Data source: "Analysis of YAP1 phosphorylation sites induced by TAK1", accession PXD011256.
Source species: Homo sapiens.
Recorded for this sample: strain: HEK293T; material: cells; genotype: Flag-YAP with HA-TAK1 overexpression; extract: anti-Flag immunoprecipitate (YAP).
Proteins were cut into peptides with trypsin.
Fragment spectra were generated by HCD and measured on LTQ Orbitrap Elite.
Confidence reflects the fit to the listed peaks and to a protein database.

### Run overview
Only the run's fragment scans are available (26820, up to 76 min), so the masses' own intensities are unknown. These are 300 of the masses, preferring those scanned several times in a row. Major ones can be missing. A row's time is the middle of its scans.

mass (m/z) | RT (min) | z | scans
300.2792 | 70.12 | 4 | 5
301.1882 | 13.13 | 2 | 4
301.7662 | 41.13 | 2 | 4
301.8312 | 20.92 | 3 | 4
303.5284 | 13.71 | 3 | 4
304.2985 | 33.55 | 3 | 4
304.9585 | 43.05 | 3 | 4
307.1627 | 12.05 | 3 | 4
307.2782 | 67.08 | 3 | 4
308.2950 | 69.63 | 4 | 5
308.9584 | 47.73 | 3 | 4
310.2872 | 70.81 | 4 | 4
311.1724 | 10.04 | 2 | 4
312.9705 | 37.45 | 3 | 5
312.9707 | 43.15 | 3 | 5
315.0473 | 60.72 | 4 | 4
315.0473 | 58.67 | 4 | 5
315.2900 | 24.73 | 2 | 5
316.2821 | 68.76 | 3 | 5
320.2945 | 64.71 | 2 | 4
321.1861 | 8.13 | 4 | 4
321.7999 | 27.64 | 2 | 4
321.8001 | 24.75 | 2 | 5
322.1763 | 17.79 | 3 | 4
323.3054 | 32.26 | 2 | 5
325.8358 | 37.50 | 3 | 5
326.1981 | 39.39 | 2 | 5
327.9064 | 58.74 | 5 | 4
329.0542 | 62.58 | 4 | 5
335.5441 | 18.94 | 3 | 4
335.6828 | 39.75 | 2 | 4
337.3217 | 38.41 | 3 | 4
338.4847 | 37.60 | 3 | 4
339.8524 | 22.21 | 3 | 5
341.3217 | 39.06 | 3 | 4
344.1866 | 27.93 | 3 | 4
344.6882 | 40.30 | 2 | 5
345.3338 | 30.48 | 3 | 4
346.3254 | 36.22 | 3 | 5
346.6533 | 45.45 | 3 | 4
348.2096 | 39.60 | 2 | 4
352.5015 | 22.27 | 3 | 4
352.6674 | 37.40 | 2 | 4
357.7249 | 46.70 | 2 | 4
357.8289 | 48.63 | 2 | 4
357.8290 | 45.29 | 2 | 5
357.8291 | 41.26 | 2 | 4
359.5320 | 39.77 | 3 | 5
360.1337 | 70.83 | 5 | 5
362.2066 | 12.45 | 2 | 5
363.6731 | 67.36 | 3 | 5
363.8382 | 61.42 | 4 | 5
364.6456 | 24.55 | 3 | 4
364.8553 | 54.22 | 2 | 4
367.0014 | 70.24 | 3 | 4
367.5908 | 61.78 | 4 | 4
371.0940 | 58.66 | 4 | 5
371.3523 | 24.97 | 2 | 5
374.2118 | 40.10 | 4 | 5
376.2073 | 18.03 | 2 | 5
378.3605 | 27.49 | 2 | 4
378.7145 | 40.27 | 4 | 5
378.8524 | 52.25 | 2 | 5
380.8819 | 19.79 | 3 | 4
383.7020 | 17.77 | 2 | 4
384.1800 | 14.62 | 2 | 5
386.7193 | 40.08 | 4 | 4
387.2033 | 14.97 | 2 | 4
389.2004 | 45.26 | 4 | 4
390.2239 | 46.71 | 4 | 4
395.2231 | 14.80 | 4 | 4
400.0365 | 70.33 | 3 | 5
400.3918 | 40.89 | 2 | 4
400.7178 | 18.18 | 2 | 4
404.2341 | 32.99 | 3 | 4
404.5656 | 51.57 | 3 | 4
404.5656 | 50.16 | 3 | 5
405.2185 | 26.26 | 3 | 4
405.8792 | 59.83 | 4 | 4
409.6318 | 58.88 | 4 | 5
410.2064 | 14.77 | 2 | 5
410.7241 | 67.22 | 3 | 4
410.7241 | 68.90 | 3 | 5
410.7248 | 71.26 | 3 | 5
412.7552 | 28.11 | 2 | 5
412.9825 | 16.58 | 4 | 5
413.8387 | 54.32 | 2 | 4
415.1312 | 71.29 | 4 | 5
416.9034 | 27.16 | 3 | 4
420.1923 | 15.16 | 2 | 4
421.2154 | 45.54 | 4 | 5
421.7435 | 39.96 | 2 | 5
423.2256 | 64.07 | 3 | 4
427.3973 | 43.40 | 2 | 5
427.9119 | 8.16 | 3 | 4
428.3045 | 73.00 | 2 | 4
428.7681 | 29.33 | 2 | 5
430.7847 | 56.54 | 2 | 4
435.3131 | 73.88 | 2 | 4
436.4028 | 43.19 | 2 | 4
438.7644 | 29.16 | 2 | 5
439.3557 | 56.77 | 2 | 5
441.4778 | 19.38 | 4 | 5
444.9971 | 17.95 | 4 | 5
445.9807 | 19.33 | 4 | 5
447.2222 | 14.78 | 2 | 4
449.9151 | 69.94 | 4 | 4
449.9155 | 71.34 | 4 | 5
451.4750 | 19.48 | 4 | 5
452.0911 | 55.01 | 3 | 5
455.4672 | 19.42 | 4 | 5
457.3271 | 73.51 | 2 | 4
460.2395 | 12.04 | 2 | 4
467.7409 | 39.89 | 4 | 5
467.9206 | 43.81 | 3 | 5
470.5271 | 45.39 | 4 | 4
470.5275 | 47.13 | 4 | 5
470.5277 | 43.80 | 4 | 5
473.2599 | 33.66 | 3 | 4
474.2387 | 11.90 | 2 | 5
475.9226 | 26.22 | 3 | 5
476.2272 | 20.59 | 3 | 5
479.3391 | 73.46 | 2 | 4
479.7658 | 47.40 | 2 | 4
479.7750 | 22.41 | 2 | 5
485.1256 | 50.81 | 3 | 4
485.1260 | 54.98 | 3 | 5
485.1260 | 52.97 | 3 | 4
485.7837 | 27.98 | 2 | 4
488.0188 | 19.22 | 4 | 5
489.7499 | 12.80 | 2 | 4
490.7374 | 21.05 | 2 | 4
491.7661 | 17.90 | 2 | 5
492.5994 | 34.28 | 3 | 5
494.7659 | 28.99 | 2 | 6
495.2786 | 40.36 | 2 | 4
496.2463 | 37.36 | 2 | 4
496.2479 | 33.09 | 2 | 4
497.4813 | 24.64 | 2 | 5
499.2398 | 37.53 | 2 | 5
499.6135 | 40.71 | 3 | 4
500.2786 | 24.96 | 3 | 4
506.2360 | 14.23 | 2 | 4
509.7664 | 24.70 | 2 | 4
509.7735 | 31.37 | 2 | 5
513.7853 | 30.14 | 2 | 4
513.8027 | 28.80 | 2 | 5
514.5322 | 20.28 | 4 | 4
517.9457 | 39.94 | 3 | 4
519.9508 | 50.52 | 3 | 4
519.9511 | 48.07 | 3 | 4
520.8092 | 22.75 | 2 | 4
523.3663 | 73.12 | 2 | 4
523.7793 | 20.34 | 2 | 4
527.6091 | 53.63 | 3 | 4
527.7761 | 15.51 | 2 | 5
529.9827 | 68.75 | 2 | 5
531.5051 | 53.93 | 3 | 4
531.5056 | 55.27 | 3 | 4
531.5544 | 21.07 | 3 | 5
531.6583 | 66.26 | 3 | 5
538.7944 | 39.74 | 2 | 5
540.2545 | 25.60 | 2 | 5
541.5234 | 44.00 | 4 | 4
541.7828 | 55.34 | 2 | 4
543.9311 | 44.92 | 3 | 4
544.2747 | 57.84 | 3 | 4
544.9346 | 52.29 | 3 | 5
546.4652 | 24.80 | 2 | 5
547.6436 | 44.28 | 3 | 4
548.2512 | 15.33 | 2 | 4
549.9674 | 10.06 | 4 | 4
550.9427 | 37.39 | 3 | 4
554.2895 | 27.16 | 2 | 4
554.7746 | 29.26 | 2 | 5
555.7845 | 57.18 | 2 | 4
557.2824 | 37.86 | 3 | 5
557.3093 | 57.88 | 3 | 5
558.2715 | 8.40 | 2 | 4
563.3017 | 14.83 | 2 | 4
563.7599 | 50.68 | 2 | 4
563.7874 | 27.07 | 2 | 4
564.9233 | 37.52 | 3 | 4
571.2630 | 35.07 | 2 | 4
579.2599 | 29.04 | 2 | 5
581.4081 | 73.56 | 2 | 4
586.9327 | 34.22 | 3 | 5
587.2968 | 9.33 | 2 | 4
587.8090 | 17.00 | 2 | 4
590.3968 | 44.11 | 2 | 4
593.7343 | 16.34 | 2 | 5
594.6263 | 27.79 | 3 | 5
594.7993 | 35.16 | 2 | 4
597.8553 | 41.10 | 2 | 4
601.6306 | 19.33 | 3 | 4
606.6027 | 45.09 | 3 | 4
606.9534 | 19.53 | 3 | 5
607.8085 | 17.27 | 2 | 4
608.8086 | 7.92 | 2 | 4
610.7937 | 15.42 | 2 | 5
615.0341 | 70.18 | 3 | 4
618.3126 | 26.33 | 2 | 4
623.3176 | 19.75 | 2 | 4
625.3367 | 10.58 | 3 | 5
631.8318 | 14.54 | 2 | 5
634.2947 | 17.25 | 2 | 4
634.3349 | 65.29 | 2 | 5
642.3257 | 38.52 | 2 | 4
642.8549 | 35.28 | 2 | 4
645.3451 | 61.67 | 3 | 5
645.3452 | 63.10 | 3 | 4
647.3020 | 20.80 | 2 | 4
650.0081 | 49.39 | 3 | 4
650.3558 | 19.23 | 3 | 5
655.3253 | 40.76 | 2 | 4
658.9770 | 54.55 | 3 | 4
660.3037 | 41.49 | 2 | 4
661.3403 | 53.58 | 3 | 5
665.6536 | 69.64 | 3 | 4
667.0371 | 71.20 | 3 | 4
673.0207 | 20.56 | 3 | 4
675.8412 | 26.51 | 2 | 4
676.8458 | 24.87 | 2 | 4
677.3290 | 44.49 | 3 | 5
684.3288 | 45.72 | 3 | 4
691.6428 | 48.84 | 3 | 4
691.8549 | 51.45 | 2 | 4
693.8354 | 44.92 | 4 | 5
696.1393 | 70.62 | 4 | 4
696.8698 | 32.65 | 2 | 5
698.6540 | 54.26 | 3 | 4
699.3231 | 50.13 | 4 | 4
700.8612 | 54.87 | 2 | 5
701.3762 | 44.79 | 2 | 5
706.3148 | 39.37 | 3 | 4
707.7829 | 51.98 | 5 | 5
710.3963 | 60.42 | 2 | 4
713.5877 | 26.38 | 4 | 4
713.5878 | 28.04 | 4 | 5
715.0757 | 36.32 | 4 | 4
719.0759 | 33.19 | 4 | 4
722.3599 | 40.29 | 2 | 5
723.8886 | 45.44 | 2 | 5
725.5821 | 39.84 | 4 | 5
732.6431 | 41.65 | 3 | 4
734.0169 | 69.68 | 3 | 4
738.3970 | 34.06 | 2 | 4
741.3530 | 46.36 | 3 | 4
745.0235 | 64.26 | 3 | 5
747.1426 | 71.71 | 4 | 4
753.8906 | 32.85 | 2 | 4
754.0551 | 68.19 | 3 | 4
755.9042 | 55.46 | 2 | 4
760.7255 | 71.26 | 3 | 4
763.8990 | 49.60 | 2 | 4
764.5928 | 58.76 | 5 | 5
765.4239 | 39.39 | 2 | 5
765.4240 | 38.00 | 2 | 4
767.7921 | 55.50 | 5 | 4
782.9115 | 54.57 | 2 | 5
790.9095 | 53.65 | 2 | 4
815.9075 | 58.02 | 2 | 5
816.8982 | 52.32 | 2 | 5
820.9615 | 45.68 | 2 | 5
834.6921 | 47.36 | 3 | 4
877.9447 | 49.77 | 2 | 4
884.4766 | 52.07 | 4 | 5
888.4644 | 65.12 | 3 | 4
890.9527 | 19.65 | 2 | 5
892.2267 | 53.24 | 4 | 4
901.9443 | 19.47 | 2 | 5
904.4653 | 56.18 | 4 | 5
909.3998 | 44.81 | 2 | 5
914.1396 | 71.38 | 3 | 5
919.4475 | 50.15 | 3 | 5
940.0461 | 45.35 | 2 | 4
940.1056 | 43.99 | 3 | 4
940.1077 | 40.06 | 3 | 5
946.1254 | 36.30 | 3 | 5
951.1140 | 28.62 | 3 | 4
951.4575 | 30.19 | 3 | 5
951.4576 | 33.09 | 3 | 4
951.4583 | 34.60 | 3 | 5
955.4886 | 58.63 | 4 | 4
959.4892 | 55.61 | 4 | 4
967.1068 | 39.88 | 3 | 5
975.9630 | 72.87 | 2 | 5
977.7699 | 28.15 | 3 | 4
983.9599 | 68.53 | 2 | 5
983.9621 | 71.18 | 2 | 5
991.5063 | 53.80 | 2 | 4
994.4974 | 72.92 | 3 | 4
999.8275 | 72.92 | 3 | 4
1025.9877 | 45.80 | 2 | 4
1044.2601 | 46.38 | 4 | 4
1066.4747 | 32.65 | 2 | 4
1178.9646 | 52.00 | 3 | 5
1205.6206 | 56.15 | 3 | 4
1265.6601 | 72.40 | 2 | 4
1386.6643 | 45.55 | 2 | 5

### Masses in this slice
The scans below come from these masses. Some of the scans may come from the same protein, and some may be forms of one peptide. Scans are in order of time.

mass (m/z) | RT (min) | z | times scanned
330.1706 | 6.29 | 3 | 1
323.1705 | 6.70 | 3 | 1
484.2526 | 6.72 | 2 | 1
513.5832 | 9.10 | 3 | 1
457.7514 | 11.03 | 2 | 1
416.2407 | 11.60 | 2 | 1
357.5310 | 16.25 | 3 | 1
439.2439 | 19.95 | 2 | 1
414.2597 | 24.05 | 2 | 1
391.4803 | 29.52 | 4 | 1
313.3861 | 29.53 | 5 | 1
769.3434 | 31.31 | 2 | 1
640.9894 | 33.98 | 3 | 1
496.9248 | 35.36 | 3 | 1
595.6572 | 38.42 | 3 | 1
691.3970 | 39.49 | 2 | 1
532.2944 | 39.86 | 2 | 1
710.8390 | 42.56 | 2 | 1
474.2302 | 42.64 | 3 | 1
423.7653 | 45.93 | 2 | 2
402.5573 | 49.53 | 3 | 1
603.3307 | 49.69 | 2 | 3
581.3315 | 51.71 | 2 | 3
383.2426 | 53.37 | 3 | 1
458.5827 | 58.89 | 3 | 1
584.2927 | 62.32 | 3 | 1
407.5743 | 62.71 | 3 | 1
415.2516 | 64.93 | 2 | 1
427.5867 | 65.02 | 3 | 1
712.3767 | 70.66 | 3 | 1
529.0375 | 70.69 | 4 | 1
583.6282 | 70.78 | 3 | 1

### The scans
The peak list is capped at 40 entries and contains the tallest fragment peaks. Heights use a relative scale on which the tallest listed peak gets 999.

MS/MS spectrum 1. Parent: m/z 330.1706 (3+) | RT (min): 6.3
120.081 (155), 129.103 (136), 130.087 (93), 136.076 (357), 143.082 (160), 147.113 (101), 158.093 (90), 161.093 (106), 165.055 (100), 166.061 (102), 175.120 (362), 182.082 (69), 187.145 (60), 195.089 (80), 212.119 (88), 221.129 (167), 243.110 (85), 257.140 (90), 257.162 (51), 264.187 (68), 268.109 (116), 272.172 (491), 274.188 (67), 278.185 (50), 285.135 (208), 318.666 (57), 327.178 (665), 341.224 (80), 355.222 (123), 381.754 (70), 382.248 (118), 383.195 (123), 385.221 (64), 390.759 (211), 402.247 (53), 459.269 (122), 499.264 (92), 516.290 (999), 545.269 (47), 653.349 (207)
Putative peptide: STFHGGQVR
Chance of being right: 99%
Fragment ions:
- 175.120: y(1)
- 274.188: y(2)
- 402.247: y(3)
- 459.269: y(4)
- 516.290: y(5)
- 653.349: y(6)
- 327.178: y(6)^2
- 158.093: y(1)-17
- 257.162: y(2)-17
- 385.221: y(3)-17
- 499.264: y(5)-17
- 318.666: y(6)-17^2
- 161.093: a(2)
- 195.089: int. HG
- 243.110: int. GGQ
- 257.140: int. FH-28
- 285.135: int. FH
- 120.081: immonium F

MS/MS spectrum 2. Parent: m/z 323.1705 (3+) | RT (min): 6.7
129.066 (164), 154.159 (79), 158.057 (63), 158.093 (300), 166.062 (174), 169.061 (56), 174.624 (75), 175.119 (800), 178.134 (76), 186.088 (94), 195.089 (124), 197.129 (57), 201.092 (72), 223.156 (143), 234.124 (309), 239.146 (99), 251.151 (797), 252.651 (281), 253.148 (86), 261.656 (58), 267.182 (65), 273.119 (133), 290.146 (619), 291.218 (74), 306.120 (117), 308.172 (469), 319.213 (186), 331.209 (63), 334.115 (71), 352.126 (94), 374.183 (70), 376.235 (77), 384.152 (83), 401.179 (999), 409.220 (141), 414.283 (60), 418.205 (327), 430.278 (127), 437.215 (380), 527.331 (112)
Putative peptide: LHGELQDR
Chance of being right: 99%
Fragment ions:
- 175.119: y(1)
- 290.146: y(2)
- 418.205: y(3)
- 251.151: b(2)
- 308.172: b(3)
- 437.215: b(4)
- 158.093: y(1)-17
- 273.119: y(2)-17
- 401.179: y(3)-17
- 201.092: y(3)-17^2
- 223.156: a(2)
- 409.220: a(4)
- 195.089: int. HG

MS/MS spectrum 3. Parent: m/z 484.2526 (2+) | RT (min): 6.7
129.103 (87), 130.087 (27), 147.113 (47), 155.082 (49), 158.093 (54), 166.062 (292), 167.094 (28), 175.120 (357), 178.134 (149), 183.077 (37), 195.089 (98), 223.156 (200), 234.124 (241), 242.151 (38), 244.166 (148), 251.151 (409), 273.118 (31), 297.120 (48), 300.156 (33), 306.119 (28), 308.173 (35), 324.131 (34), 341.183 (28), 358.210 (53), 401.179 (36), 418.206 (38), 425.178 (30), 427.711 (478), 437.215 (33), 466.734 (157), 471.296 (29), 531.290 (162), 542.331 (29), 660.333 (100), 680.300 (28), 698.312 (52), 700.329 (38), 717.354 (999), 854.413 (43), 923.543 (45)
Same neutral mass as scan 2, at another charge and at about the same time. Shared peaks include that scan's b(2), b(3), b(4), y(1) and y(3).
Putative peptide: LHGELQDR
Chance of being right: 99%
Fragment ions:
- 175.120: y(1)
- 418.206: y(3)
- 531.290: y(4)
- 660.333: y(5)
- 717.354: y(6)
- 854.413: y(7)
- 427.711: y(7)^2
- 251.151: b(2)
- 308.173: b(3)
- 437.215: b(4)
- 158.093: y(1)-17
- 273.118: y(2)-17
- 401.179: y(3)-17
- 700.329: y(6)-17
- 223.156: a(2)
- 167.094: int. HG-28
- 195.089: int. HG
- 242.151: int. LQ
- 300.156: int. GEL
- 306.119: int. HGE-18
- 324.131: int. HGE

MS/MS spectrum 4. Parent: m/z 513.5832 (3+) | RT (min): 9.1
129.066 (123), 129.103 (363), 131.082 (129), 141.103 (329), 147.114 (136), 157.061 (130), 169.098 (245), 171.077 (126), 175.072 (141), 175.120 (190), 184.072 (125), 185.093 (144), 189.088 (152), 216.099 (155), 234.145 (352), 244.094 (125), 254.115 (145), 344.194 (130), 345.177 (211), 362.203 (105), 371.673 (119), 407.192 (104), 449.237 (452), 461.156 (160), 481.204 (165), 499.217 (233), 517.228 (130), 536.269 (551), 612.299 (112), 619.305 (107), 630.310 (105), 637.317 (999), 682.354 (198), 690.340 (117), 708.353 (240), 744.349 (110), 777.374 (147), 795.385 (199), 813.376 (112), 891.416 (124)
Putative peptide: APSSSSLNSATSSQSK
Chance of being right: 99%
Fragment ions:
- 147.114: y(1)
- 234.145: y(2)
- 362.203: y(3)
- 449.237: y(4)
- 536.269: y(5)
- 637.317: y(6)
- 708.353: y(7)
- 795.385: y(8)
- 169.098: b(2)
- 517.228: b(6)
- 630.310: b(7)
- 744.349: b(8)
- 129.103: y(1)-18
- 344.194: y(3)-18
- 345.177: y(3)-17
- 619.305: y(6)-18
- 690.340: y(7)-18
- 777.374: y(8)-18
- 891.416: y(9)-18
- 499.217: b(6)-18
- 612.299: b(7)-18
- 813.376: b(9)-18
- 141.103: a(2)
- 157.061: int. SS-18
- 171.077: int. TS-18
- 175.072: int. SS
- 185.093: int. PS
- 189.088: int. TS
- 216.099: int. SQ

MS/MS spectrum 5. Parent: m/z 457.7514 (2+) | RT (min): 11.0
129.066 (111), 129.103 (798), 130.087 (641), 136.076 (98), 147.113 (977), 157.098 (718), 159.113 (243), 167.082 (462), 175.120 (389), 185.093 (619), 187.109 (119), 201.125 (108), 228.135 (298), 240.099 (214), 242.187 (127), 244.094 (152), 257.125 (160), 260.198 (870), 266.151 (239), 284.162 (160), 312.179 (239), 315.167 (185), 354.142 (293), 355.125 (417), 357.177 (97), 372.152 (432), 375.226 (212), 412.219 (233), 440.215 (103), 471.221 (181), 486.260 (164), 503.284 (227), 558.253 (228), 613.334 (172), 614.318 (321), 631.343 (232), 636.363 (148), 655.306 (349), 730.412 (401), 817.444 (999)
Putative peptide: PSVQQDIK
Chance of being right: 99%
Fragment ions:
- 147.113: y(1)
- 260.198: y(2)
- 375.226: y(3)
- 503.284: y(4)
- 631.343: y(5)
- 730.412: y(6)
- 817.444: y(7)
- 185.093: b(2)
- 284.162: b(3)
- 412.219: b(4)
- 655.306: b(6)
- 129.103: y(1)-18
- 130.087: y(1)-17
- 242.187: y(2)-18
- 486.260: y(4)-17
- 613.334: y(5)-18
- 614.318: y(5)-17
- 167.082: b(2)-18
- 266.151: b(3)-18
- 157.098: a(2)
- 159.113: int. SV-28
- 187.109: int. SV
- 228.135: int. VQ
- 244.094: int. QD
- 257.125: int. QQ
- 315.167: int. SVQ
- 357.177: int. QDI
- 372.152: int. QQD
- 471.221: int. VQQD

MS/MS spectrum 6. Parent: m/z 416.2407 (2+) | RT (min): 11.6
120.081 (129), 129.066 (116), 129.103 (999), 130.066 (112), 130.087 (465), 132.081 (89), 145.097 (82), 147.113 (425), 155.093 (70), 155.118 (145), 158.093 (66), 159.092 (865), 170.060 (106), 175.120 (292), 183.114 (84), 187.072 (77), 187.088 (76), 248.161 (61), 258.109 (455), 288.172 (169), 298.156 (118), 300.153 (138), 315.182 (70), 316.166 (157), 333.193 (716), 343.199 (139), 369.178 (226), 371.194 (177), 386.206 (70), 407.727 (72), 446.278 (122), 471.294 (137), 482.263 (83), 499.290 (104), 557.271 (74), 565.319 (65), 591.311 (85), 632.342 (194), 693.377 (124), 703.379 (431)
Putative peptide: KAGEIWK
Chance of being right: 99%
Fragment ions:
- 147.113: y(1)
- 333.193: y(2)
- 446.278: y(3)
- 632.342: y(5)
- 703.379: y(6)
- 386.206: b(4)
- 499.290: b(5)
- 129.103: y(1)-18
- 130.087: y(1)-17
- 315.182: y(2)-18
- 316.166: y(2)-17
- 183.114: b(2)-17
- 369.178: b(4)-17
- 482.263: b(5)-17
- 471.294: a(5)
- 407.727: parent-17^2
- 129.066: int. AG
- 187.072: int. GE
- 258.109: int. AGE
- 371.194: int. AGEI
- 159.092: immonium W

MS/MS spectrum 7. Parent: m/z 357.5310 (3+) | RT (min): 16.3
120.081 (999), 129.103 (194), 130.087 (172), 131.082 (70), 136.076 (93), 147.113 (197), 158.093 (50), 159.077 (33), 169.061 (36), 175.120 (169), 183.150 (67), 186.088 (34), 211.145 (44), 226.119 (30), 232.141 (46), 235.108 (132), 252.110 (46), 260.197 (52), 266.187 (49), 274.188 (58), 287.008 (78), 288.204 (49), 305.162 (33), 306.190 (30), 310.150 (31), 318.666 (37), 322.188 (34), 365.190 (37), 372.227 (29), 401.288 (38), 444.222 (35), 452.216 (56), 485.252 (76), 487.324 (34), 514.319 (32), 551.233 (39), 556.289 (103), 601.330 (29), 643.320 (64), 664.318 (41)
Putative peptide: FGQNHNLLK
Chance of being right: 90%
Fragment ions:
- 147.113: y(1)
- 260.197: y(2)
- 487.324: y(4)
- 129.103: y(1)-18
- 130.087: y(1)-17
- 305.162: a(3)
- 158.093: int. GQ-28
- 186.088: int. GQ
- 252.110: int. NH
- 120.081: immonium F

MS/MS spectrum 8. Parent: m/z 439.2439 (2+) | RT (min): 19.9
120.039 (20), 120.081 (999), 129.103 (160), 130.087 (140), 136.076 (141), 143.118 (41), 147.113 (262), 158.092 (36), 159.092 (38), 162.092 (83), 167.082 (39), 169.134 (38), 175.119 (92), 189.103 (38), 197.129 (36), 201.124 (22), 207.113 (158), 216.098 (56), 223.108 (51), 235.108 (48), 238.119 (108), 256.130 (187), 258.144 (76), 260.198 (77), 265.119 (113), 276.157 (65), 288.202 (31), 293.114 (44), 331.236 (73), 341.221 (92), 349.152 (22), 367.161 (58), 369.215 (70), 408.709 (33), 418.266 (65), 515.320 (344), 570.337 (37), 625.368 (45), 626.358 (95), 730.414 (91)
Putative peptide: FSQPSALK
Chance of being right: 99%
Fragment ions:
- 147.113: y(1)
- 260.198: y(2)
- 331.236: y(3)
- 418.266: y(4)
- 515.320: y(5)
- 730.414: y(7)
- 235.108: b(2)
- 129.103: y(1)-18
- 130.087: y(1)-17
- 201.124: y(4)-17^2
- 625.368: y(6)-18
- 626.358: y(6)-17
- 207.113: a(2)
- 216.098: int. SQ
- 238.119: int. PSA-18
- 256.130: int. PSA
- 369.215: int. PSAL
- 120.081: immonium F

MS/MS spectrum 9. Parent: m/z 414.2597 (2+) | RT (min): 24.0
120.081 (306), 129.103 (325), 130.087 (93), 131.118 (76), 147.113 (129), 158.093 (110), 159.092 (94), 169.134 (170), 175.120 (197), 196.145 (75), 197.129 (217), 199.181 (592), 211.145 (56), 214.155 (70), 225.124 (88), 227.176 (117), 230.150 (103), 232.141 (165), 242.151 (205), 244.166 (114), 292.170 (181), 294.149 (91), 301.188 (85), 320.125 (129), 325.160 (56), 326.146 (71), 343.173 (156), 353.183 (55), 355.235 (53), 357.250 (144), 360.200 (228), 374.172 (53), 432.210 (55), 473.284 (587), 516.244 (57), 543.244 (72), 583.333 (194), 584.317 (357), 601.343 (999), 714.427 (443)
Putative peptide: ILQLQGR
Chance of being right: 99%
Fragment ions:
- 175.120: y(1)
- 232.141: y(2)
- 360.200: y(3)
- 473.284: y(4)
- 601.343: y(5)
- 714.427: y(6)
- 227.176: b(2)
- 355.235: b(3)
- 158.093: y(1)-17
- 343.173: y(3)-17
- 584.317: y(5)-17
- 199.181: a(2)
- 214.155: int. LQ-28
- 242.151: int. LQ

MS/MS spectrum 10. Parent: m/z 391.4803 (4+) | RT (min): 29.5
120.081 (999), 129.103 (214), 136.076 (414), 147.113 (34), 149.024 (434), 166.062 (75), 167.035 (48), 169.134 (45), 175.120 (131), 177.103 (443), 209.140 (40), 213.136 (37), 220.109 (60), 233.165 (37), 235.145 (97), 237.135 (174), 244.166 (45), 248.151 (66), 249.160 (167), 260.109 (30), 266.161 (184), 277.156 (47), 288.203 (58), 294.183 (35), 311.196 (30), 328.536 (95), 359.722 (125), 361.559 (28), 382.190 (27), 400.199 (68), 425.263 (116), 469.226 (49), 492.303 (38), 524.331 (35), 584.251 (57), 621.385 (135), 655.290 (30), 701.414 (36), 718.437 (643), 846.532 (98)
Putative peptide: GFIYVHKPPVHIR
Chance of being right: 99%
Fragment ions:
- 175.120: y(1)
- 288.203: y(2)
- 425.263: y(3)
- 213.136: y(3)^2
- 524.331: y(4)
- 621.385: y(5)
- 311.196: y(5)^2
- 718.437: y(6)
- 359.722: y(6)^2
- 846.532: y(7)
- 492.303: y(8)^2
- 328.536: y(8)^3
- 361.559: y(9)^3
- 701.414: y(6)-17
- 177.103: a(2)
- 209.140: int. VH-28
- 237.135: int. VH
- 249.160: int. IY-28
- 266.161: int. HK
- 277.156: int. IY
- 294.183: int. PPV
- 400.199: int. YVH
- 120.081: immonium F
- 136.076: immonium Y

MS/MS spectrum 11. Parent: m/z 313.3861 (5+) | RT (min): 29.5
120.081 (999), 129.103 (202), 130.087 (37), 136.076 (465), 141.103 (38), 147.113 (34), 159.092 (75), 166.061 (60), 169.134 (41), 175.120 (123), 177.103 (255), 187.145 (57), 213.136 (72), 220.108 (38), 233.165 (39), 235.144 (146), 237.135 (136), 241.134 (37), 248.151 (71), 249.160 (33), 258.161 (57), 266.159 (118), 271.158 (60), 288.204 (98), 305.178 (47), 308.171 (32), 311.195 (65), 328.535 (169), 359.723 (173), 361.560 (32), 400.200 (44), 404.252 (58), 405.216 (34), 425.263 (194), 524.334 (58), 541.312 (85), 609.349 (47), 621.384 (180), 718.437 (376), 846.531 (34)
Same neutral mass as scan 10, at another charge and at about the same time. Shared peaks include that scan's y(4), y(5), y(5)^2, y(6), y(6)^2, y(7), y(8)^3 and y(9)^3.
Putative peptide: GFIYVHKPPVHIR
Chance of being right: 99%
Fragment ions:
- 175.120: y(1)
- 288.204: y(2)
- 425.263: y(3)
- 213.136: y(3)^2
- 524.334: y(4)
- 621.384: y(5)
- 311.195: y(5)^2
- 718.437: y(6)
- 359.723: y(6)^2
- 846.531: y(7)
- 328.535: y(8)^3
- 361.560: y(9)^3
- 177.103: a(2)
- 237.135: int. VH
- 266.159: int. HK
- 400.200: int. YVH
- 120.081: immonium F
- 136.076: immonium Y

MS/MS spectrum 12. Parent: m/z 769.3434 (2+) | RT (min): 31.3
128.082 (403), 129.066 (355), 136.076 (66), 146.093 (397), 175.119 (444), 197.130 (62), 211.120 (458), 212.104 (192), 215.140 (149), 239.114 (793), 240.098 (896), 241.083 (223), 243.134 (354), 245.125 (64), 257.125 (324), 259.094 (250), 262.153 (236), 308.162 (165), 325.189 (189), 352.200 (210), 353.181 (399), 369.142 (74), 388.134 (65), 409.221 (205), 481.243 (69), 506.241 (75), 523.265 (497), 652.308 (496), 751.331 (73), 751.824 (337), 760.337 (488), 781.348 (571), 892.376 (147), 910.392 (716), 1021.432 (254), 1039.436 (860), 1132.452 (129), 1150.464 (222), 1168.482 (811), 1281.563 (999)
Putative peptide: QQLEEEEENFSR
Chance of being right: 99%
Fragment ions:
- 175.119: y(1)
- 262.153: y(2)
- 409.221: y(3)
- 523.265: y(4)
- 652.308: y(5)
- 781.348: y(6)
- 910.392: y(7)
- 1039.436: y(8)
- 1168.482: y(9)
- 1281.563: y(10)
- 257.125: b(2)
- 245.125: y(2)-17
- 506.241: y(4)-17
- 892.376: y(7)-18
- 1021.432: y(8)-18
- 1150.464: y(9)-18
- 239.114: b(2)-18
- 240.098: b(2)-17
- 352.200: b(3)-18
- 353.181: b(3)-17
- 481.243: b(4)-18
- 760.337: parent-18^2
- 215.140: int. LE-28
- 241.083: int. EE-18
- 243.134: int. LE
- 259.094: int. EE
- 388.134: int. EEE

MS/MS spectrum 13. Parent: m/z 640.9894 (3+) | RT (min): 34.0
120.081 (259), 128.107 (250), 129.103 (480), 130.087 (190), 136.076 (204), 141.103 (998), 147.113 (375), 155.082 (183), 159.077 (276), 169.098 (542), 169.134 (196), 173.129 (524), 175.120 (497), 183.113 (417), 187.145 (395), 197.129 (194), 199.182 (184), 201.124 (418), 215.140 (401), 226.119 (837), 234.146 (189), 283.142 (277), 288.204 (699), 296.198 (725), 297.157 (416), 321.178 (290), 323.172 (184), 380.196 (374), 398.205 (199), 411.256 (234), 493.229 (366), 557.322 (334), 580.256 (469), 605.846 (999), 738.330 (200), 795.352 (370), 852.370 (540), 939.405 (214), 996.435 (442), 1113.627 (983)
Putative peptide: VTLLTPAGATGSGGGTSGDSSK
Chance of being right: 99%
Fragment ions:
- 147.113: y(1)
- 234.146: y(2)
- 321.178: y(3)
- 493.229: y(5)
- 580.256: y(6)
- 738.330: y(8)
- 795.352: y(9)
- 852.370: y(10)
- 939.405: y(11)
- 996.435: y(12)
- 201.124: b(2)
- 129.103: y(1)-18
- 130.087: y(1)-17
- 183.113: b(2)-18
- 296.198: b(3)-18
- 173.129: a(2)
- 226.119: int. PAG
- 297.157: int. PAGA
- 398.205: int. PAGAT

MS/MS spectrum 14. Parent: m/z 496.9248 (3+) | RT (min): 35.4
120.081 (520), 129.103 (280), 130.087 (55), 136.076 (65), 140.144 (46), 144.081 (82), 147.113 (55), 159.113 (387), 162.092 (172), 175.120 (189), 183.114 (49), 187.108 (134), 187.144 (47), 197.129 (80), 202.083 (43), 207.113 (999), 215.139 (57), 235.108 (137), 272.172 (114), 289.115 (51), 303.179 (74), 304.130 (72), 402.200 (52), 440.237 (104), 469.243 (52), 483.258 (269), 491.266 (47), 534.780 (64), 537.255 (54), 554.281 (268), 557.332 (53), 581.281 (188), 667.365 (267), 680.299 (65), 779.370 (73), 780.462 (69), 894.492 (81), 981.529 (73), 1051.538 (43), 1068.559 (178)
Putative peptide: SFSVSSNLINHQR
Chance of being right: 99%
Fragment ions:
- 175.120: y(1)
- 303.179: y(2)
- 440.237: y(3)
- 554.281: y(4)
- 667.365: y(5)
- 894.492: y(7)
- 981.529: y(8)
- 491.266: y(8)^2
- 1068.559: y(9)
- 534.780: y(9)^2
- 235.108: b(2)
- 537.255: y(4)-17
- 1051.538: y(9)-17
- 304.130: b(3)-18
- 207.113: a(2)
- 159.113: int. SV-28
- 187.108: int. SV
- 202.083: int. SN
- 289.115: int. SSN
- 402.200: int. SSNL
- 120.081: immonium F

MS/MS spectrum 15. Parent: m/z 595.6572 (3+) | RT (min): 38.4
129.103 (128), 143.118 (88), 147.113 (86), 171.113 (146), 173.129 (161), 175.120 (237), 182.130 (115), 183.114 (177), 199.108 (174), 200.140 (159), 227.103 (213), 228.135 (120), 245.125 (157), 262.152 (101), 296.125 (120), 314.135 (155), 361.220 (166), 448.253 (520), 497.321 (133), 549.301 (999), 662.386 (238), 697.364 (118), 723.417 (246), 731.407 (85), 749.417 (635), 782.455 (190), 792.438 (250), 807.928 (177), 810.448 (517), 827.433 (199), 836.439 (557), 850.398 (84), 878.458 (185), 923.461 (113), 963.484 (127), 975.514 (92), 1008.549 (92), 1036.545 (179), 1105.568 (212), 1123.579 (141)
Putative peptide: LGGLRPESPESLTSVSR
Chance of being right: 99%
Fragment ions:
- 175.120: y(1)
- 262.152: y(2)
- 361.220: y(3)
- 448.253: y(4)
- 549.301: y(5)
- 662.386: y(6)
- 749.417: y(7)
- 878.458: y(8)
- 975.514: y(9)
- 807.928: y(15)^2
- 836.439: y(16)^2
- 171.113: b(2)
- 228.135: b(3)
- 497.321: b(5)
- 723.417: b(7)
- 810.448: b(8)
- 1036.545: b(10)
- 1123.579: b(11)
- 245.125: y(2)-17
- 731.407: y(7)-18
- 827.433: y(16)-18^2
- 792.438: b(8)-18
- 1105.568: b(11)-18
- 143.118: a(2)
- 200.140: a(3)
- 782.455: a(8)
- 1008.549: a(10)
- 199.108: int. PE-28
- 227.103: int. PE
- 296.125: int. PES-18
- 314.135: int. PES

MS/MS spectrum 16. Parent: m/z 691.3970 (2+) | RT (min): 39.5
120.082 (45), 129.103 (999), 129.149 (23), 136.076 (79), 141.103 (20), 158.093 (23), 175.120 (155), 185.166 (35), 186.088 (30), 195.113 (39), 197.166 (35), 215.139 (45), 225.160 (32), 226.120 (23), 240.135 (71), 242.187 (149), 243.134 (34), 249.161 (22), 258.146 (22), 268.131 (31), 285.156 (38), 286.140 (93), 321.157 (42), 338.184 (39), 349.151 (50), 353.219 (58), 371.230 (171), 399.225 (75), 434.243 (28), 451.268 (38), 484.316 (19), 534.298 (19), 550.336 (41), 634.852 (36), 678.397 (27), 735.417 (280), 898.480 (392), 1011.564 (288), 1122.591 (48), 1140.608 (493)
Putative peptide: LKELYGQVLYR
Chance of being right: 99%
Fragment ions:
- 175.120: y(1)
- 338.184: y(2)
- 451.268: y(3)
- 550.336: y(4)
- 678.397: y(5)
- 735.417: y(6)
- 898.480: y(7)
- 1011.564: y(8)
- 1140.608: y(9)
- 634.852: y(10)^2
- 242.187: b(2)
- 371.230: b(3)
- 484.316: b(4)
- 158.093: y(1)-17
- 321.157: y(2)-17
- 434.243: y(3)-17
- 1122.591: y(9)-18
- 225.160: b(2)-17
- 353.219: b(3)-18
- 186.088: int. GQ
- 215.139: int. EL-28
- 240.135: int. KE-18
- 243.134: int. EL
- 258.146: int. KE
- 285.156: int. GQV
- 349.151: int. YGQ
- 534.298: int. KELY
- 136.076: immonium Y

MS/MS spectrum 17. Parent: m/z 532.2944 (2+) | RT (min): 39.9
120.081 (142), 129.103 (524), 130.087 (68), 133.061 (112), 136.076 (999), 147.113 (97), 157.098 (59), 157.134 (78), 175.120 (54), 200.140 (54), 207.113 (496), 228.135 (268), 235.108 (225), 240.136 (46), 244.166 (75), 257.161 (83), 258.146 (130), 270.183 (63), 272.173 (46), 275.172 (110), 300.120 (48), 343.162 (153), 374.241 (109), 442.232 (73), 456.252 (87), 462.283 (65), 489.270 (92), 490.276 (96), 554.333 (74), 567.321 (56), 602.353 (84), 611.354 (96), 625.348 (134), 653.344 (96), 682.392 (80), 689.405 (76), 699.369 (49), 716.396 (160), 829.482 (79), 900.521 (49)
Putative peptide: YAINLDVQK
Chance of being right: 99%
Fragment ions:
- 147.113: y(1)
- 275.172: y(2)
- 374.241: y(3)
- 489.270: y(4)
- 602.353: y(5)
- 716.396: y(6)
- 829.482: y(7)
- 900.521: y(8)
- 235.108: b(2)
- 129.103: y(1)-18
- 130.087: y(1)-17
- 257.161: y(2)-18
- 258.146: y(2)-17
- 699.369: y(6)-17
- 207.113: a(2)
- 200.140: int. IN-28
- 228.135: int. IN
- 343.162: int. NLD
- 442.232: int. NLDV
- 136.076: immonium Y

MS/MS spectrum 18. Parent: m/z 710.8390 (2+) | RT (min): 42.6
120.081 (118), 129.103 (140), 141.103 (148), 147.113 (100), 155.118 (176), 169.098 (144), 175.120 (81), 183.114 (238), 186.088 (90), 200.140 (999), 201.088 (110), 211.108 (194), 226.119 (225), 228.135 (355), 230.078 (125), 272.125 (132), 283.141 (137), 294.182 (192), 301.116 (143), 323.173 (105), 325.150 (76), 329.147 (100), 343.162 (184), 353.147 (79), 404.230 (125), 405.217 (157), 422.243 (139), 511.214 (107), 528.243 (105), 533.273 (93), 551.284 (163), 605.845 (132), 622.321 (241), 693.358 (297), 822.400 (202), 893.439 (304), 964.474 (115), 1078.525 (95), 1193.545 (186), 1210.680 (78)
Putative peptide: NLDNAAEAAEQFK
Chance of being right: 99%
Fragment ions:
- 147.113: y(1)
- 294.182: y(2)
- 422.243: y(3)
- 551.284: y(4)
- 622.321: y(5)
- 693.358: y(6)
- 822.400: y(7)
- 893.439: y(8)
- 964.474: y(9)
- 1078.525: y(10)
- 1193.545: y(11)
- 228.135: b(2)
- 343.162: b(3)
- 528.243: b(5)
- 129.103: y(1)-18
- 404.230: y(3)-18
- 405.217: y(3)-17
- 533.273: y(4)-18
- 211.108: b(2)-17
- 325.150: b(3)-18
- 511.214: b(5)-17
- 200.140: a(2)
- 186.088: int. NA
- 201.088: int. AE
- 230.078: int. DN
- 272.125: int. AAE
- 301.116: int. DNA
- 329.147: int. AEQ
- 120.081: immonium F

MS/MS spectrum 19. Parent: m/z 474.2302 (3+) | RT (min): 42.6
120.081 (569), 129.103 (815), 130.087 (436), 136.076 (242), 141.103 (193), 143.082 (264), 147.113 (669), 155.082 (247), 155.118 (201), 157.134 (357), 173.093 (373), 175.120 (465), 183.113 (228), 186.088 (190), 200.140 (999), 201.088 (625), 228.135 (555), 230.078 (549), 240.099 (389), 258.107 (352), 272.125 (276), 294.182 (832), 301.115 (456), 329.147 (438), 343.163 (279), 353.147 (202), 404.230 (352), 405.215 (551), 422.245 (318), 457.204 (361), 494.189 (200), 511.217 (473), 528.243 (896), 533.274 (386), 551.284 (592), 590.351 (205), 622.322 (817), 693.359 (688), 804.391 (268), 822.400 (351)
The same neutral mass as scan 18, in a different charge state and at about the same time. Shared peaks include that scan's b(5), y(1), y(2), y(3), y(4), y(5), y(6) and y(7).
Putative peptide: NLDNAAEAAEQFK
Chance of being right: 99%
Fragment ions:
- 147.113: y(1)
- 294.182: y(2)
- 422.245: y(3)
- 551.284: y(4)
- 622.322: y(5)
- 693.359: y(6)
- 822.400: y(7)
- 228.135: b(2)
- 343.163: b(3)
- 457.204: b(4)
- 528.243: b(5)
- 129.103: y(1)-18
- 130.087: y(1)-17
- 404.230: y(3)-18
- 405.215: y(3)-17
- 533.274: y(4)-18
- 804.391: y(7)-18
- 511.217: b(5)-17
- 200.140: a(2)
- 143.082: int. AA
- 173.093: int. AE-28
- 186.088: int. NA
- 201.088: int. AE
- 230.078: int. DN
- 240.099: int. EQ-18
- 258.107: int. EQ
- 272.125: int. AAE
- 301.115: int. DNA
- 329.147: int. AEQ
- 120.081: immonium F

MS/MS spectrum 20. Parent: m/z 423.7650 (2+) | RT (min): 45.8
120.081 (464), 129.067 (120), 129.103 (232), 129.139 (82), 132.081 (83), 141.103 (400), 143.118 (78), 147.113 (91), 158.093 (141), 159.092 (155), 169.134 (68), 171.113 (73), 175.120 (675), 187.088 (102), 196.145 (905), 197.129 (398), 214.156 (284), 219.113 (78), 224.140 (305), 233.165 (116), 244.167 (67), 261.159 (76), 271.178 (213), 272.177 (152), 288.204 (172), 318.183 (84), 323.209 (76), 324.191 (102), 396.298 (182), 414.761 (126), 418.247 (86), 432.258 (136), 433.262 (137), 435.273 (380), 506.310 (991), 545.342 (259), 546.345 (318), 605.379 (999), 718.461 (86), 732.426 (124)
Putative peptide: QLVAFIR
Chance of being right: 99%
Fragment ions:
- 175.120: y(1)
- 288.204: y(2)
- 435.273: y(3)
- 506.310: y(4)
- 605.379: y(5)
- 718.461: y(6)
- 158.093: y(1)-17
- 271.178: y(2)-17
- 418.247: y(3)-17
- 224.140: b(2)-18
- 323.209: b(3)-18
- 324.191: b(3)-17
- 214.156: a(2)
- 414.761: parent-18^2
- 143.118: int. VA-28
- 171.113: int. VA
- 219.113: int. AF
- 233.165: int. FI-28
- 261.159: int. FI
- 318.183: int. VAF
- 120.081: immonium F

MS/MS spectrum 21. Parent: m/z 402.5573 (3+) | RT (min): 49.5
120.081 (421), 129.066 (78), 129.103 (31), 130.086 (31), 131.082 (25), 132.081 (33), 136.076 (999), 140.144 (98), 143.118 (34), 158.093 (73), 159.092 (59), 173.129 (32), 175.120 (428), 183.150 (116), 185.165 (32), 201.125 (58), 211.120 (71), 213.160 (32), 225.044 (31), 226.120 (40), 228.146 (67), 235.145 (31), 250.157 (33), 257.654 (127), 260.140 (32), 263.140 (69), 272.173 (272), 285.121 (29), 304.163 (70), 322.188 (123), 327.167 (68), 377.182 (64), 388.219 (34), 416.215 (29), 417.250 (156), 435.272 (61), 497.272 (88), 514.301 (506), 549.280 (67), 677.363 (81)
Putative peptide: ASSGLLYPLER
Chance of being right: 99%
Fragment ions:
- 175.120: y(1)
- 304.163: y(2)
- 417.250: y(3)
- 514.301: y(4)
- 257.654: y(4)^2
- 677.363: y(5)
- 416.215: b(5)
- 158.093: y(1)-17
- 497.272: y(4)-17
- 285.121: b(4)-18
- 131.082: a(2)
- 388.219: a(5)
- 136.076: immonium Y

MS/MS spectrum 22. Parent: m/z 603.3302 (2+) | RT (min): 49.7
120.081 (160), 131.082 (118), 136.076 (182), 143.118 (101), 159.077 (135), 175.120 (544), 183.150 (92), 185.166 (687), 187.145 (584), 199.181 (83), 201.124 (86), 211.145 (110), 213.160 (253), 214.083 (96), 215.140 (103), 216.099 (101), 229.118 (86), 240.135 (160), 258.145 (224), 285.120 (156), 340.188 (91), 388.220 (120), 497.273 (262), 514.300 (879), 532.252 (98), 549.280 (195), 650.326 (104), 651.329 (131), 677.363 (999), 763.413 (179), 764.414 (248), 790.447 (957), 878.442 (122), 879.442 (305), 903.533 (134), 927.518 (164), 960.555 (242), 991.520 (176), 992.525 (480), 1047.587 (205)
The same neutral mass as scan 21, in a different charge state and at about the same time. Recurring here: scan 21's y(1), y(4) and y(5).
Putative peptide: ASSGLLYPLER
Chance of being right: 99%
Fragment ions:
- 175.120: y(1)
- 514.300: y(4)
- 677.363: y(5)
- 790.447: y(6)
- 903.533: y(7)
- 960.555: y(8)
- 1047.587: y(9)
- 159.077: b(2)
- 497.273: y(4)-17
- 285.120: b(4)-18
- 131.082: a(2)
- 183.150: int. PL-28
- 211.145: int. PL
- 240.135: int. SGL-18
- 258.145: int. SGL
- 340.188: int. PLE
- 136.076: immonium Y
Probably co-isolated: VILDLTPNYR (2+, m/z 602.34): b(2) 213.160, y(4) 549.280, y(5) 650.326, y(6) 763.413, y(7) 878.442, y(8) 991.520

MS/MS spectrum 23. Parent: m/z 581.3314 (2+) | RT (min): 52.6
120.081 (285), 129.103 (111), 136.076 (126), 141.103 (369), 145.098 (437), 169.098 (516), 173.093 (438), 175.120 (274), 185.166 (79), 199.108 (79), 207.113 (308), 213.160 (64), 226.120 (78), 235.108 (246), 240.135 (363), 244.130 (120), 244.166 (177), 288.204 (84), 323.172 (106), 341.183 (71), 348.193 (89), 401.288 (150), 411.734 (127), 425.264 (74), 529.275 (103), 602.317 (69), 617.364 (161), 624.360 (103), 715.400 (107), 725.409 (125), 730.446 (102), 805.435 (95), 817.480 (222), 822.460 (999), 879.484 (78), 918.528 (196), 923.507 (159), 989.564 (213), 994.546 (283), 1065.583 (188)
Putative peptide: SFLVIVDGSPK
Chance of being right: 99%
Fragment ions:
- 244.166: y(2)
- 602.317: y(6)
- 715.400: y(7)
- 235.108: b(2)
- 348.193: b(3)
- 129.103: y(1)-18
- 207.113: a(2)
- 120.081: immonium F

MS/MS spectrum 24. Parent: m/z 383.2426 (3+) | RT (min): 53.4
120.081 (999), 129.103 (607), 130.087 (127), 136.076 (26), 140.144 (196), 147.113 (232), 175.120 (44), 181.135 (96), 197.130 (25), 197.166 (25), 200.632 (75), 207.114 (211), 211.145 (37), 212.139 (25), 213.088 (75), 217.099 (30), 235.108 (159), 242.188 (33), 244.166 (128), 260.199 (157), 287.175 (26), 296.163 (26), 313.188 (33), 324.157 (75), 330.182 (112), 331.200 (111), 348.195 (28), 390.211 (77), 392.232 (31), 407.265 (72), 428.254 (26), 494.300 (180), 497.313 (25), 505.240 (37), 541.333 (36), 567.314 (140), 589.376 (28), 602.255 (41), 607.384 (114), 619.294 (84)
Putative peptide: KTTPLLSFLK
Chance of being right: 99%
Fragment ions:
- 147.113: y(1)
- 260.199: y(2)
- 407.265: y(3)
- 494.300: y(4)
- 607.384: y(5)
- 331.200: b(3)
- 428.254: b(4)
- 541.333: b(5)
- 129.103: y(1)-18
- 130.087: y(1)-17
- 242.188: y(2)-18
- 589.376: y(5)-18
- 212.139: b(2)-18
- 313.188: b(3)-18
- 207.114: int. SF-28
- 211.145: int. PL
- 217.099: int. SF-18
- 235.108: int. SF
- 330.182: int. LSF-18
- 348.195: int. LSF
- 120.081: immonium F

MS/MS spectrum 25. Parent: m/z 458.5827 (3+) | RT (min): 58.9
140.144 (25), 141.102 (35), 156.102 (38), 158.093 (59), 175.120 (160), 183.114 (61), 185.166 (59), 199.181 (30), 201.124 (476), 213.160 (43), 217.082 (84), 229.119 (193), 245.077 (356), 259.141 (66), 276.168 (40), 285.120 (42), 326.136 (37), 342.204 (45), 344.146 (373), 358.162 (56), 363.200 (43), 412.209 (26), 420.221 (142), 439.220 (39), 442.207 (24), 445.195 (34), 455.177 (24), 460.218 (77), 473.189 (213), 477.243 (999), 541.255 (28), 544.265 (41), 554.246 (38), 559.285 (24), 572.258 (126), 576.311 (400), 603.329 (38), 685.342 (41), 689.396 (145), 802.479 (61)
Putative peptide: DIDEVILVGGSTR
Chance of being right: 65%
Alternatives: DIDEIVLVGGSTR (confidence 10%)
The order of two neighbouring residues is in doubt.
Fragment ions for the first candidate:
- 175.120: y(1)
- 276.168: y(2)
- 363.200: y(3)
- 420.221: y(4)
- 477.243: y(5)
- 576.311: y(6)
- 689.396: y(7)
- 802.479: y(8)
- 229.119: b(2)
- 344.146: b(3)
- 473.189: b(4)
- 572.258: b(5)
- 685.342: b(6)
- 158.093: y(1)-17
- 259.141: y(2)-17
- 460.218: y(5)-17
- 559.285: y(6)-17
- 326.136: b(3)-18
- 455.177: b(4)-18
- 554.246: b(5)-18
- 201.124: a(2)
- 445.195: a(4)
- 544.265: a(5)
- 185.166: int. VI-28
- 213.160: int. VI
- 217.082: int. DE-28
- 245.077: int. DE
- 342.204: int. EVI
- 358.162: int. IDE

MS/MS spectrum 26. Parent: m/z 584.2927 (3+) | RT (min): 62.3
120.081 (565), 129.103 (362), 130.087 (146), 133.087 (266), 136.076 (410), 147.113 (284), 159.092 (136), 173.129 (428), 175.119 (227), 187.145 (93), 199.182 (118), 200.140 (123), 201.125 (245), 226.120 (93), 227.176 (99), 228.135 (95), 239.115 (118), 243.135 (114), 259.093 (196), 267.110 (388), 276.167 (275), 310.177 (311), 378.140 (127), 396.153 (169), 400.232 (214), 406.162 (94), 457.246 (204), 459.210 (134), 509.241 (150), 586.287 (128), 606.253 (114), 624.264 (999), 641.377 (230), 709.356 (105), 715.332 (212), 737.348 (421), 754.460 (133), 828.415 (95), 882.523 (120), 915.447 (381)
Putative peptide: HEEIDLVSLEEFYK
Chance of being right: 99%
Fragment ions:
- 147.113: y(1)
- 310.177: y(2)
- 457.246: y(3)
- 586.287: y(4)
- 715.332: y(5)
- 828.415: y(6)
- 915.447: y(7)
- 267.110: b(2)
- 396.153: b(3)
- 509.241: b(4)
- 624.264: b(5)
- 737.348: b(6)
- 129.103: y(1)-18
- 130.087: y(1)-17
- 378.140: b(3)-18
- 606.253: b(5)-18
- 239.115: a(2)
- 709.356: a(6)
- 173.129: int. SL-28
- 201.125: int. SL
- 243.135: int. EI
- 259.093: int. EE
- 406.162: int. EEF
- 459.210: int. SLEE
- 120.081: immonium F
- 136.076: immonium Y

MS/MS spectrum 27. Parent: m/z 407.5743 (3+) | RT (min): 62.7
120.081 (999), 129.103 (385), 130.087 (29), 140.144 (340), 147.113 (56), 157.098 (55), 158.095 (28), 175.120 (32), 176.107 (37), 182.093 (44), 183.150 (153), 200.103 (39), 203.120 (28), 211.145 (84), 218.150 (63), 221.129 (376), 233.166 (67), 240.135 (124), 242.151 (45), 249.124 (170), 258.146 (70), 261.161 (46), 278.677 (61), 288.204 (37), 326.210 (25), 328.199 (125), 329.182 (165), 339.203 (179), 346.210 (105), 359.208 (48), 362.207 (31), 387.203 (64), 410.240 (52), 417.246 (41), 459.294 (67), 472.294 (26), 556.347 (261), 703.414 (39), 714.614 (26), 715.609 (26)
Putative peptide: GVTFLFPIQAK
Chance of being right: 99%
Fragment ions:
- 147.113: y(1)
- 218.150: y(2)
- 346.210: y(3)
- 459.294: y(4)
- 556.347: y(5)
- 278.677: y(5)^2
- 703.414: y(6)
- 157.098: b(2)
- 258.146: b(3)
- 130.087: y(1)-17
- 328.199: y(3)-18
- 329.182: y(3)-17
- 240.135: b(3)-18
- 387.203: b(4)-18
- 129.103: a(2)
- 183.150: int. PI-28
- 200.103: int. QA
- 211.145: int. PI
- 221.129: int. TF-28
- 233.166: int. FL-28
- 242.151: int. IQ
- 249.124: int. TF
- 261.161: int. FL
- 339.203: int. PIQ
- 362.207: int. TFL
- 410.240: int. PIQA
- 120.081: immonium F

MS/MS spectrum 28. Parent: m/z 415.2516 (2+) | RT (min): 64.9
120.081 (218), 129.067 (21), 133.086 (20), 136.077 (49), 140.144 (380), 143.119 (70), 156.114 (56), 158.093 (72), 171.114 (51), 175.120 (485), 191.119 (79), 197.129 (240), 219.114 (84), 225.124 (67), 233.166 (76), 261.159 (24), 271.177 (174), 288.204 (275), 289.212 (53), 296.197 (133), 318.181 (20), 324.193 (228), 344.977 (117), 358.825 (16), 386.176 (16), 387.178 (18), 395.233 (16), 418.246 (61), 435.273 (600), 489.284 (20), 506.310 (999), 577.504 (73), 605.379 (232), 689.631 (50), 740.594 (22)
Against scan 20, this peptide measures about 17.03 Da lighter. Recurring here: scan 20's y(1), y(2), y(3), y(4) and y(5).
Putative peptide: [Gln->pyro-Glu]-QLVAFIR
Chance of being right: 99%
Fragment ions:
- 175.120: y(1)
- 288.204: y(2)
- 435.273: y(3)
- 506.310: y(4)
- 605.379: y(5)
- 225.124: b(2)
- 324.193: b(3)
- 395.233: b(4)
- 158.093: y(1)-17
- 271.177: y(2)-17
- 418.246: y(3)-17
- 489.284: y(4)-17
- 197.129: a(2)
- 296.197: a(3)
- 143.119: int. VA-28
- 171.114: int. VA
- 191.119: int. AF-28
- 219.114: int. AF
- 233.166: int. FI-28
- 261.159: int. FI
- 318.181: int. VAF
- 120.081: immonium F

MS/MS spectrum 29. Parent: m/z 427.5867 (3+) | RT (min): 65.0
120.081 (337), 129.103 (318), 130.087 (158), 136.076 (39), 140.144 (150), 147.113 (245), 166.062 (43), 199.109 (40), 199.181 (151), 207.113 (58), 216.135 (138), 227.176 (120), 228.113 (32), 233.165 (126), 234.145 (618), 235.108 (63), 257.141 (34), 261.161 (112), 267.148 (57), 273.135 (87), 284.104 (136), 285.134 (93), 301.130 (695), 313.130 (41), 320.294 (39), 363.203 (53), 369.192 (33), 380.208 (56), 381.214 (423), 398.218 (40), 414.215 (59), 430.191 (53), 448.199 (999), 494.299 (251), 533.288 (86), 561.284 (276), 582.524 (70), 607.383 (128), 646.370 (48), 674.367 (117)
Putative peptide: YHFLILLFSK
Chance of being right: 99%
Fragment ions:
- 147.113: y(1)
- 234.145: y(2)
- 381.214: y(3)
- 494.299: y(4)
- 607.383: y(5)
- 301.130: b(2)
- 448.199: b(3)
- 561.284: b(4)
- 674.367: b(5)
- 129.103: y(1)-18
- 130.087: y(1)-17
- 216.135: y(2)-18
- 363.203: y(3)-18
- 430.191: b(3)-18
- 273.135: a(2)
- 533.288: a(4)
- 646.370: a(5)
- 199.181: int. LI-28
- 207.113: int. FS-28
- 227.176: int. LI
- 233.165: int. FL-28
- 235.108: int. FS
- 257.141: int. HF-28
- 261.161: int. FL
- 285.134: int. HF
- 398.218: int. HFL
- 120.081: immonium F
- 136.076: immonium Y

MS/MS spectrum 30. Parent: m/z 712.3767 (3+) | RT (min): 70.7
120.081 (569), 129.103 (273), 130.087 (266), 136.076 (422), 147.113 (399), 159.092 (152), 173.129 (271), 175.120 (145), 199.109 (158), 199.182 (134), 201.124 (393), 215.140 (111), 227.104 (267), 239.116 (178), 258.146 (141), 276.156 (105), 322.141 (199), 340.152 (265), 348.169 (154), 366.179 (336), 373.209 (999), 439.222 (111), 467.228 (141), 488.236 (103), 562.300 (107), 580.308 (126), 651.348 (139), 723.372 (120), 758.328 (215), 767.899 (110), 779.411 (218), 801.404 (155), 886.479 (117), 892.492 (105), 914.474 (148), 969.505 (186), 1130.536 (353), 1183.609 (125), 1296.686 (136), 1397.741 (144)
Putative peptide: DIHTLAQLISAYSLVDPEK, carrying a sodium ion in place of a proton (+21.982 Da) at an undetermined site
Chance of being right: 90%
Fragment ions:
- 147.113: y(1)
- 276.156: y(2)
- 373.209: y(3)
- 1130.536: y(10)
- 366.179: b(3)
- 467.228: b(4)
- 580.308: b(5)
- 651.348: b(6)
- 779.411: b(7)
- 892.492: b(8)
- 129.103: y(1)-18
- 130.087: y(1)-17
- 258.146: y(2)-18
- 348.169: b(3)-18
- 562.300: b(5)-18
- 201.124: a(2)
- 199.109: int. PE-28
- 215.140: int. TL
- 227.104: int. PE
- 239.116: int. HT
- 322.141: int. SAY
- 136.076: immonium Y

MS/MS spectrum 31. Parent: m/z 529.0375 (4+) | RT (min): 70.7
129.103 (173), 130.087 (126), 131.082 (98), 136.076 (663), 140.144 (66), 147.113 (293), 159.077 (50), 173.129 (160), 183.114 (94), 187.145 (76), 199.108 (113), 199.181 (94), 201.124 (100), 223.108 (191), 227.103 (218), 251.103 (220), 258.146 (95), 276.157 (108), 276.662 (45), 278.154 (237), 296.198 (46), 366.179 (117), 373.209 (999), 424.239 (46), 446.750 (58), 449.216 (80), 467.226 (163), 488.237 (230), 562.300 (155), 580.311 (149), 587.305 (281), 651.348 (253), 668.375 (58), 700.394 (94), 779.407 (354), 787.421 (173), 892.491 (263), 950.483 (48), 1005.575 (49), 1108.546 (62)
Relative to scan 30, the neutral mass is about 21.99 Da lighter. Recurring here: that scan's b(4), b(5), b(6), b(7), b(8), y(1), y(2) and y(3). Moved by the same mass: that scan's y(10) to 1108.546.
Putative peptide: DIHTLAQLISAYSLVDPEK
Chance of being right: 99%
Fragment ions:
- 147.113: y(1)
- 276.157: y(2)
- 373.209: y(3)
- 488.237: y(4)
- 587.305: y(5)
- 700.394: y(6)
- 787.421: y(7)
- 950.483: y(8)
- 1108.546: y(10)
- 366.179: b(3)
- 467.226: b(4)
- 580.311: b(5)
- 651.348: b(6)
- 779.407: b(7)
- 892.491: b(8)
- 446.750: b(8)^2
- 1005.575: b(9)
- 129.103: y(1)-18
- 130.087: y(1)-17
- 258.146: y(2)-18
- 449.216: b(4)-18
- 562.300: b(5)-18
- 201.124: a(2)
- 131.082: int. SA-28
- 159.077: int. SA
- 199.108: int. PE-28
- 223.108: int. YS-28
- 227.103: int. PE
- 251.103: int. YS
- 136.076: immonium Y

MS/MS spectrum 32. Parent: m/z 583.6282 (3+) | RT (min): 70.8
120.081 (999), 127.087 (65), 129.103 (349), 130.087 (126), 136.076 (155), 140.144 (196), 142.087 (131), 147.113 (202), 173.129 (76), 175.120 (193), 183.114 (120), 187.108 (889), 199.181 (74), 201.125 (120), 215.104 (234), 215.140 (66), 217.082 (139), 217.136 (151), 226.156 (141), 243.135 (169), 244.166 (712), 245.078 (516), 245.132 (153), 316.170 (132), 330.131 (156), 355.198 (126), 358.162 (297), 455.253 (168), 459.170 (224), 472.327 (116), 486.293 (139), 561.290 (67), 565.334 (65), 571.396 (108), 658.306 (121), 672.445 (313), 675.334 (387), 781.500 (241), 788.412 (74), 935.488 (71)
Putative peptide: DVDELLEFINSTEPK
Chance of being right: 99%
Fragment ions:
- 147.113: y(1)
- 244.166: y(2)
- 187.108: y(3)^2
- 561.290: y(5)
- 675.334: y(6)
- 788.412: y(7)
- 935.488: y(8)
- 215.104: b(2)
- 330.131: b(3)
- 459.170: b(4)
- 129.103: y(1)-18
- 130.087: y(1)-17
- 226.156: y(2)-18
- 355.198: y(3)-18
- 658.306: y(6)-17
- 215.140: int. EL-28
- 217.082: int. DE-28
- 243.135: int. EL
- 245.078: int. DE
- 358.162: int. DEL
- 120.081: immonium F

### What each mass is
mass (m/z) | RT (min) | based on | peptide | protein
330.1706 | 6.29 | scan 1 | STFHGGQVR | MARK4
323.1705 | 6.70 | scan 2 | LHGELQDR | DDX21
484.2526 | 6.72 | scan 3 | LHGELQDR | DDX21
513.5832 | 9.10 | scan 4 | APSSSSLNSATSSQSK | DNAJC21
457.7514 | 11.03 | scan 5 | PSVQQDIK | HSPA5
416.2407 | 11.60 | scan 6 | KAGEIWK | SSRP1
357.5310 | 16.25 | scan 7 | FGQNHNLLK | ZNF629
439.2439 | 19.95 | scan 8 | FSQPSALK | GZF1
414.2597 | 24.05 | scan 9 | ILQLQGR | SRP72
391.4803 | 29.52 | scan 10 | GFIYVHKPPVHIR | SSRP1
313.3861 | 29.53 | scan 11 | GFIYVHKPPVHIR | SSRP1
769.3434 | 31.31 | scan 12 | QQLEEEEENFSR | DNAJC21
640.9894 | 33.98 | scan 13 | VTLLTPAGATGSGGGTSGDSSK | UPF3B
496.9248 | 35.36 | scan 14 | SFSVSSNLINHQR | ZNF629
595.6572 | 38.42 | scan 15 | LGGLRPESPESLTSVSR | CCDC86
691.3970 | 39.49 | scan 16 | LKELYGQVLYR | SRP72
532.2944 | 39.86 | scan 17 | YAINLDVQK | FAM111B
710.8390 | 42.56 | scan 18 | NLDNAAEAAEQFK | DNAJC21
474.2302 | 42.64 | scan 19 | NLDNAAEAAEQFK | DNAJC21
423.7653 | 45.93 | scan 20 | QLVAFIR | DNAJC21
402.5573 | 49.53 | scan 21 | ASSGLLYPLER | SSRP1
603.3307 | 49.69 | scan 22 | ASSGLLYPLER | SSRP1
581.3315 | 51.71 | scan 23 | SFLVIVDGSPK | GZF1
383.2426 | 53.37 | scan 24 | KTTPLLSFLK | UPF3B
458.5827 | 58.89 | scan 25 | DIDEVILVGGSTR (uncertain) | -
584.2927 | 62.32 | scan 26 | HEEIDLVSLEEFYK | THOC5
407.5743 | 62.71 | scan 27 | GVTFLFPIQAK | DDX21
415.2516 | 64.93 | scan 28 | [Gln->pyro-Glu]-QLVAFIR | DNAJC21
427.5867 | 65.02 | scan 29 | YHFLILLFSK | SSRP1
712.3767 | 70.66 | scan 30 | DIHTLAQLISAYSLVDPEK and a sodium ion in place of a proton (+21.982 Da), position not fixed by the fragments | SRP72
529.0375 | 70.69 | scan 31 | DIHTLAQLISAYSLVDPEK | SRP72
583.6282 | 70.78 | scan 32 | DVDELLEFINSTEPK | FAM193B

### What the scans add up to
- Scans 2, 3 and 27: 2 peptides of Nucleolar RNA helicase 2 (DDX21, Q9NR30). These scans cover residues 205-215 and 248-255 of its 783 residues.
- Scans 4, 12, 18, 19, 20 and 28: 4 peptides of DnaJ homolog subfamily C member 21 (DNAJC21, Q5F1R6). These scans cover residues 35-47, 205-211, 347-358 and 509-524 of its 531 residues.
- Scans 6, 10, 11, 21, 22 and 29: 4 peptides of FACT complex subunit SSRP1 (SSRP1, Q08945). These scans cover residues 270-279, 347-370 and 580-586 of its 709 residues.
- Scans 7 and 14: 2 peptides of Zinc finger protein 629 (ZNF629, Q9UEG4). These scans cover residues 299-307 and 410-422 of its 869 residues.
- Scans 8 and 23: 2 peptides of GDNF-inducible zinc finger protein 1 (GZF1, Q9H116). These scans cover residues 444-451 and 605-615 of its 711 residues.
- Scans 9, 16, 30 and 31: 3 peptides of Signal recognition particle subunit SRP72 (SRP72, O76094). These scans cover residues 111-121, 235-241 and 480-498 of its 671 residues.
- Scans 13 and 24: 2 peptides of Regulator of nonsense transcripts 3B (UPF3B, Q9BZI7). These scans cover residues 14-35 and 196-205 of its 483 residues.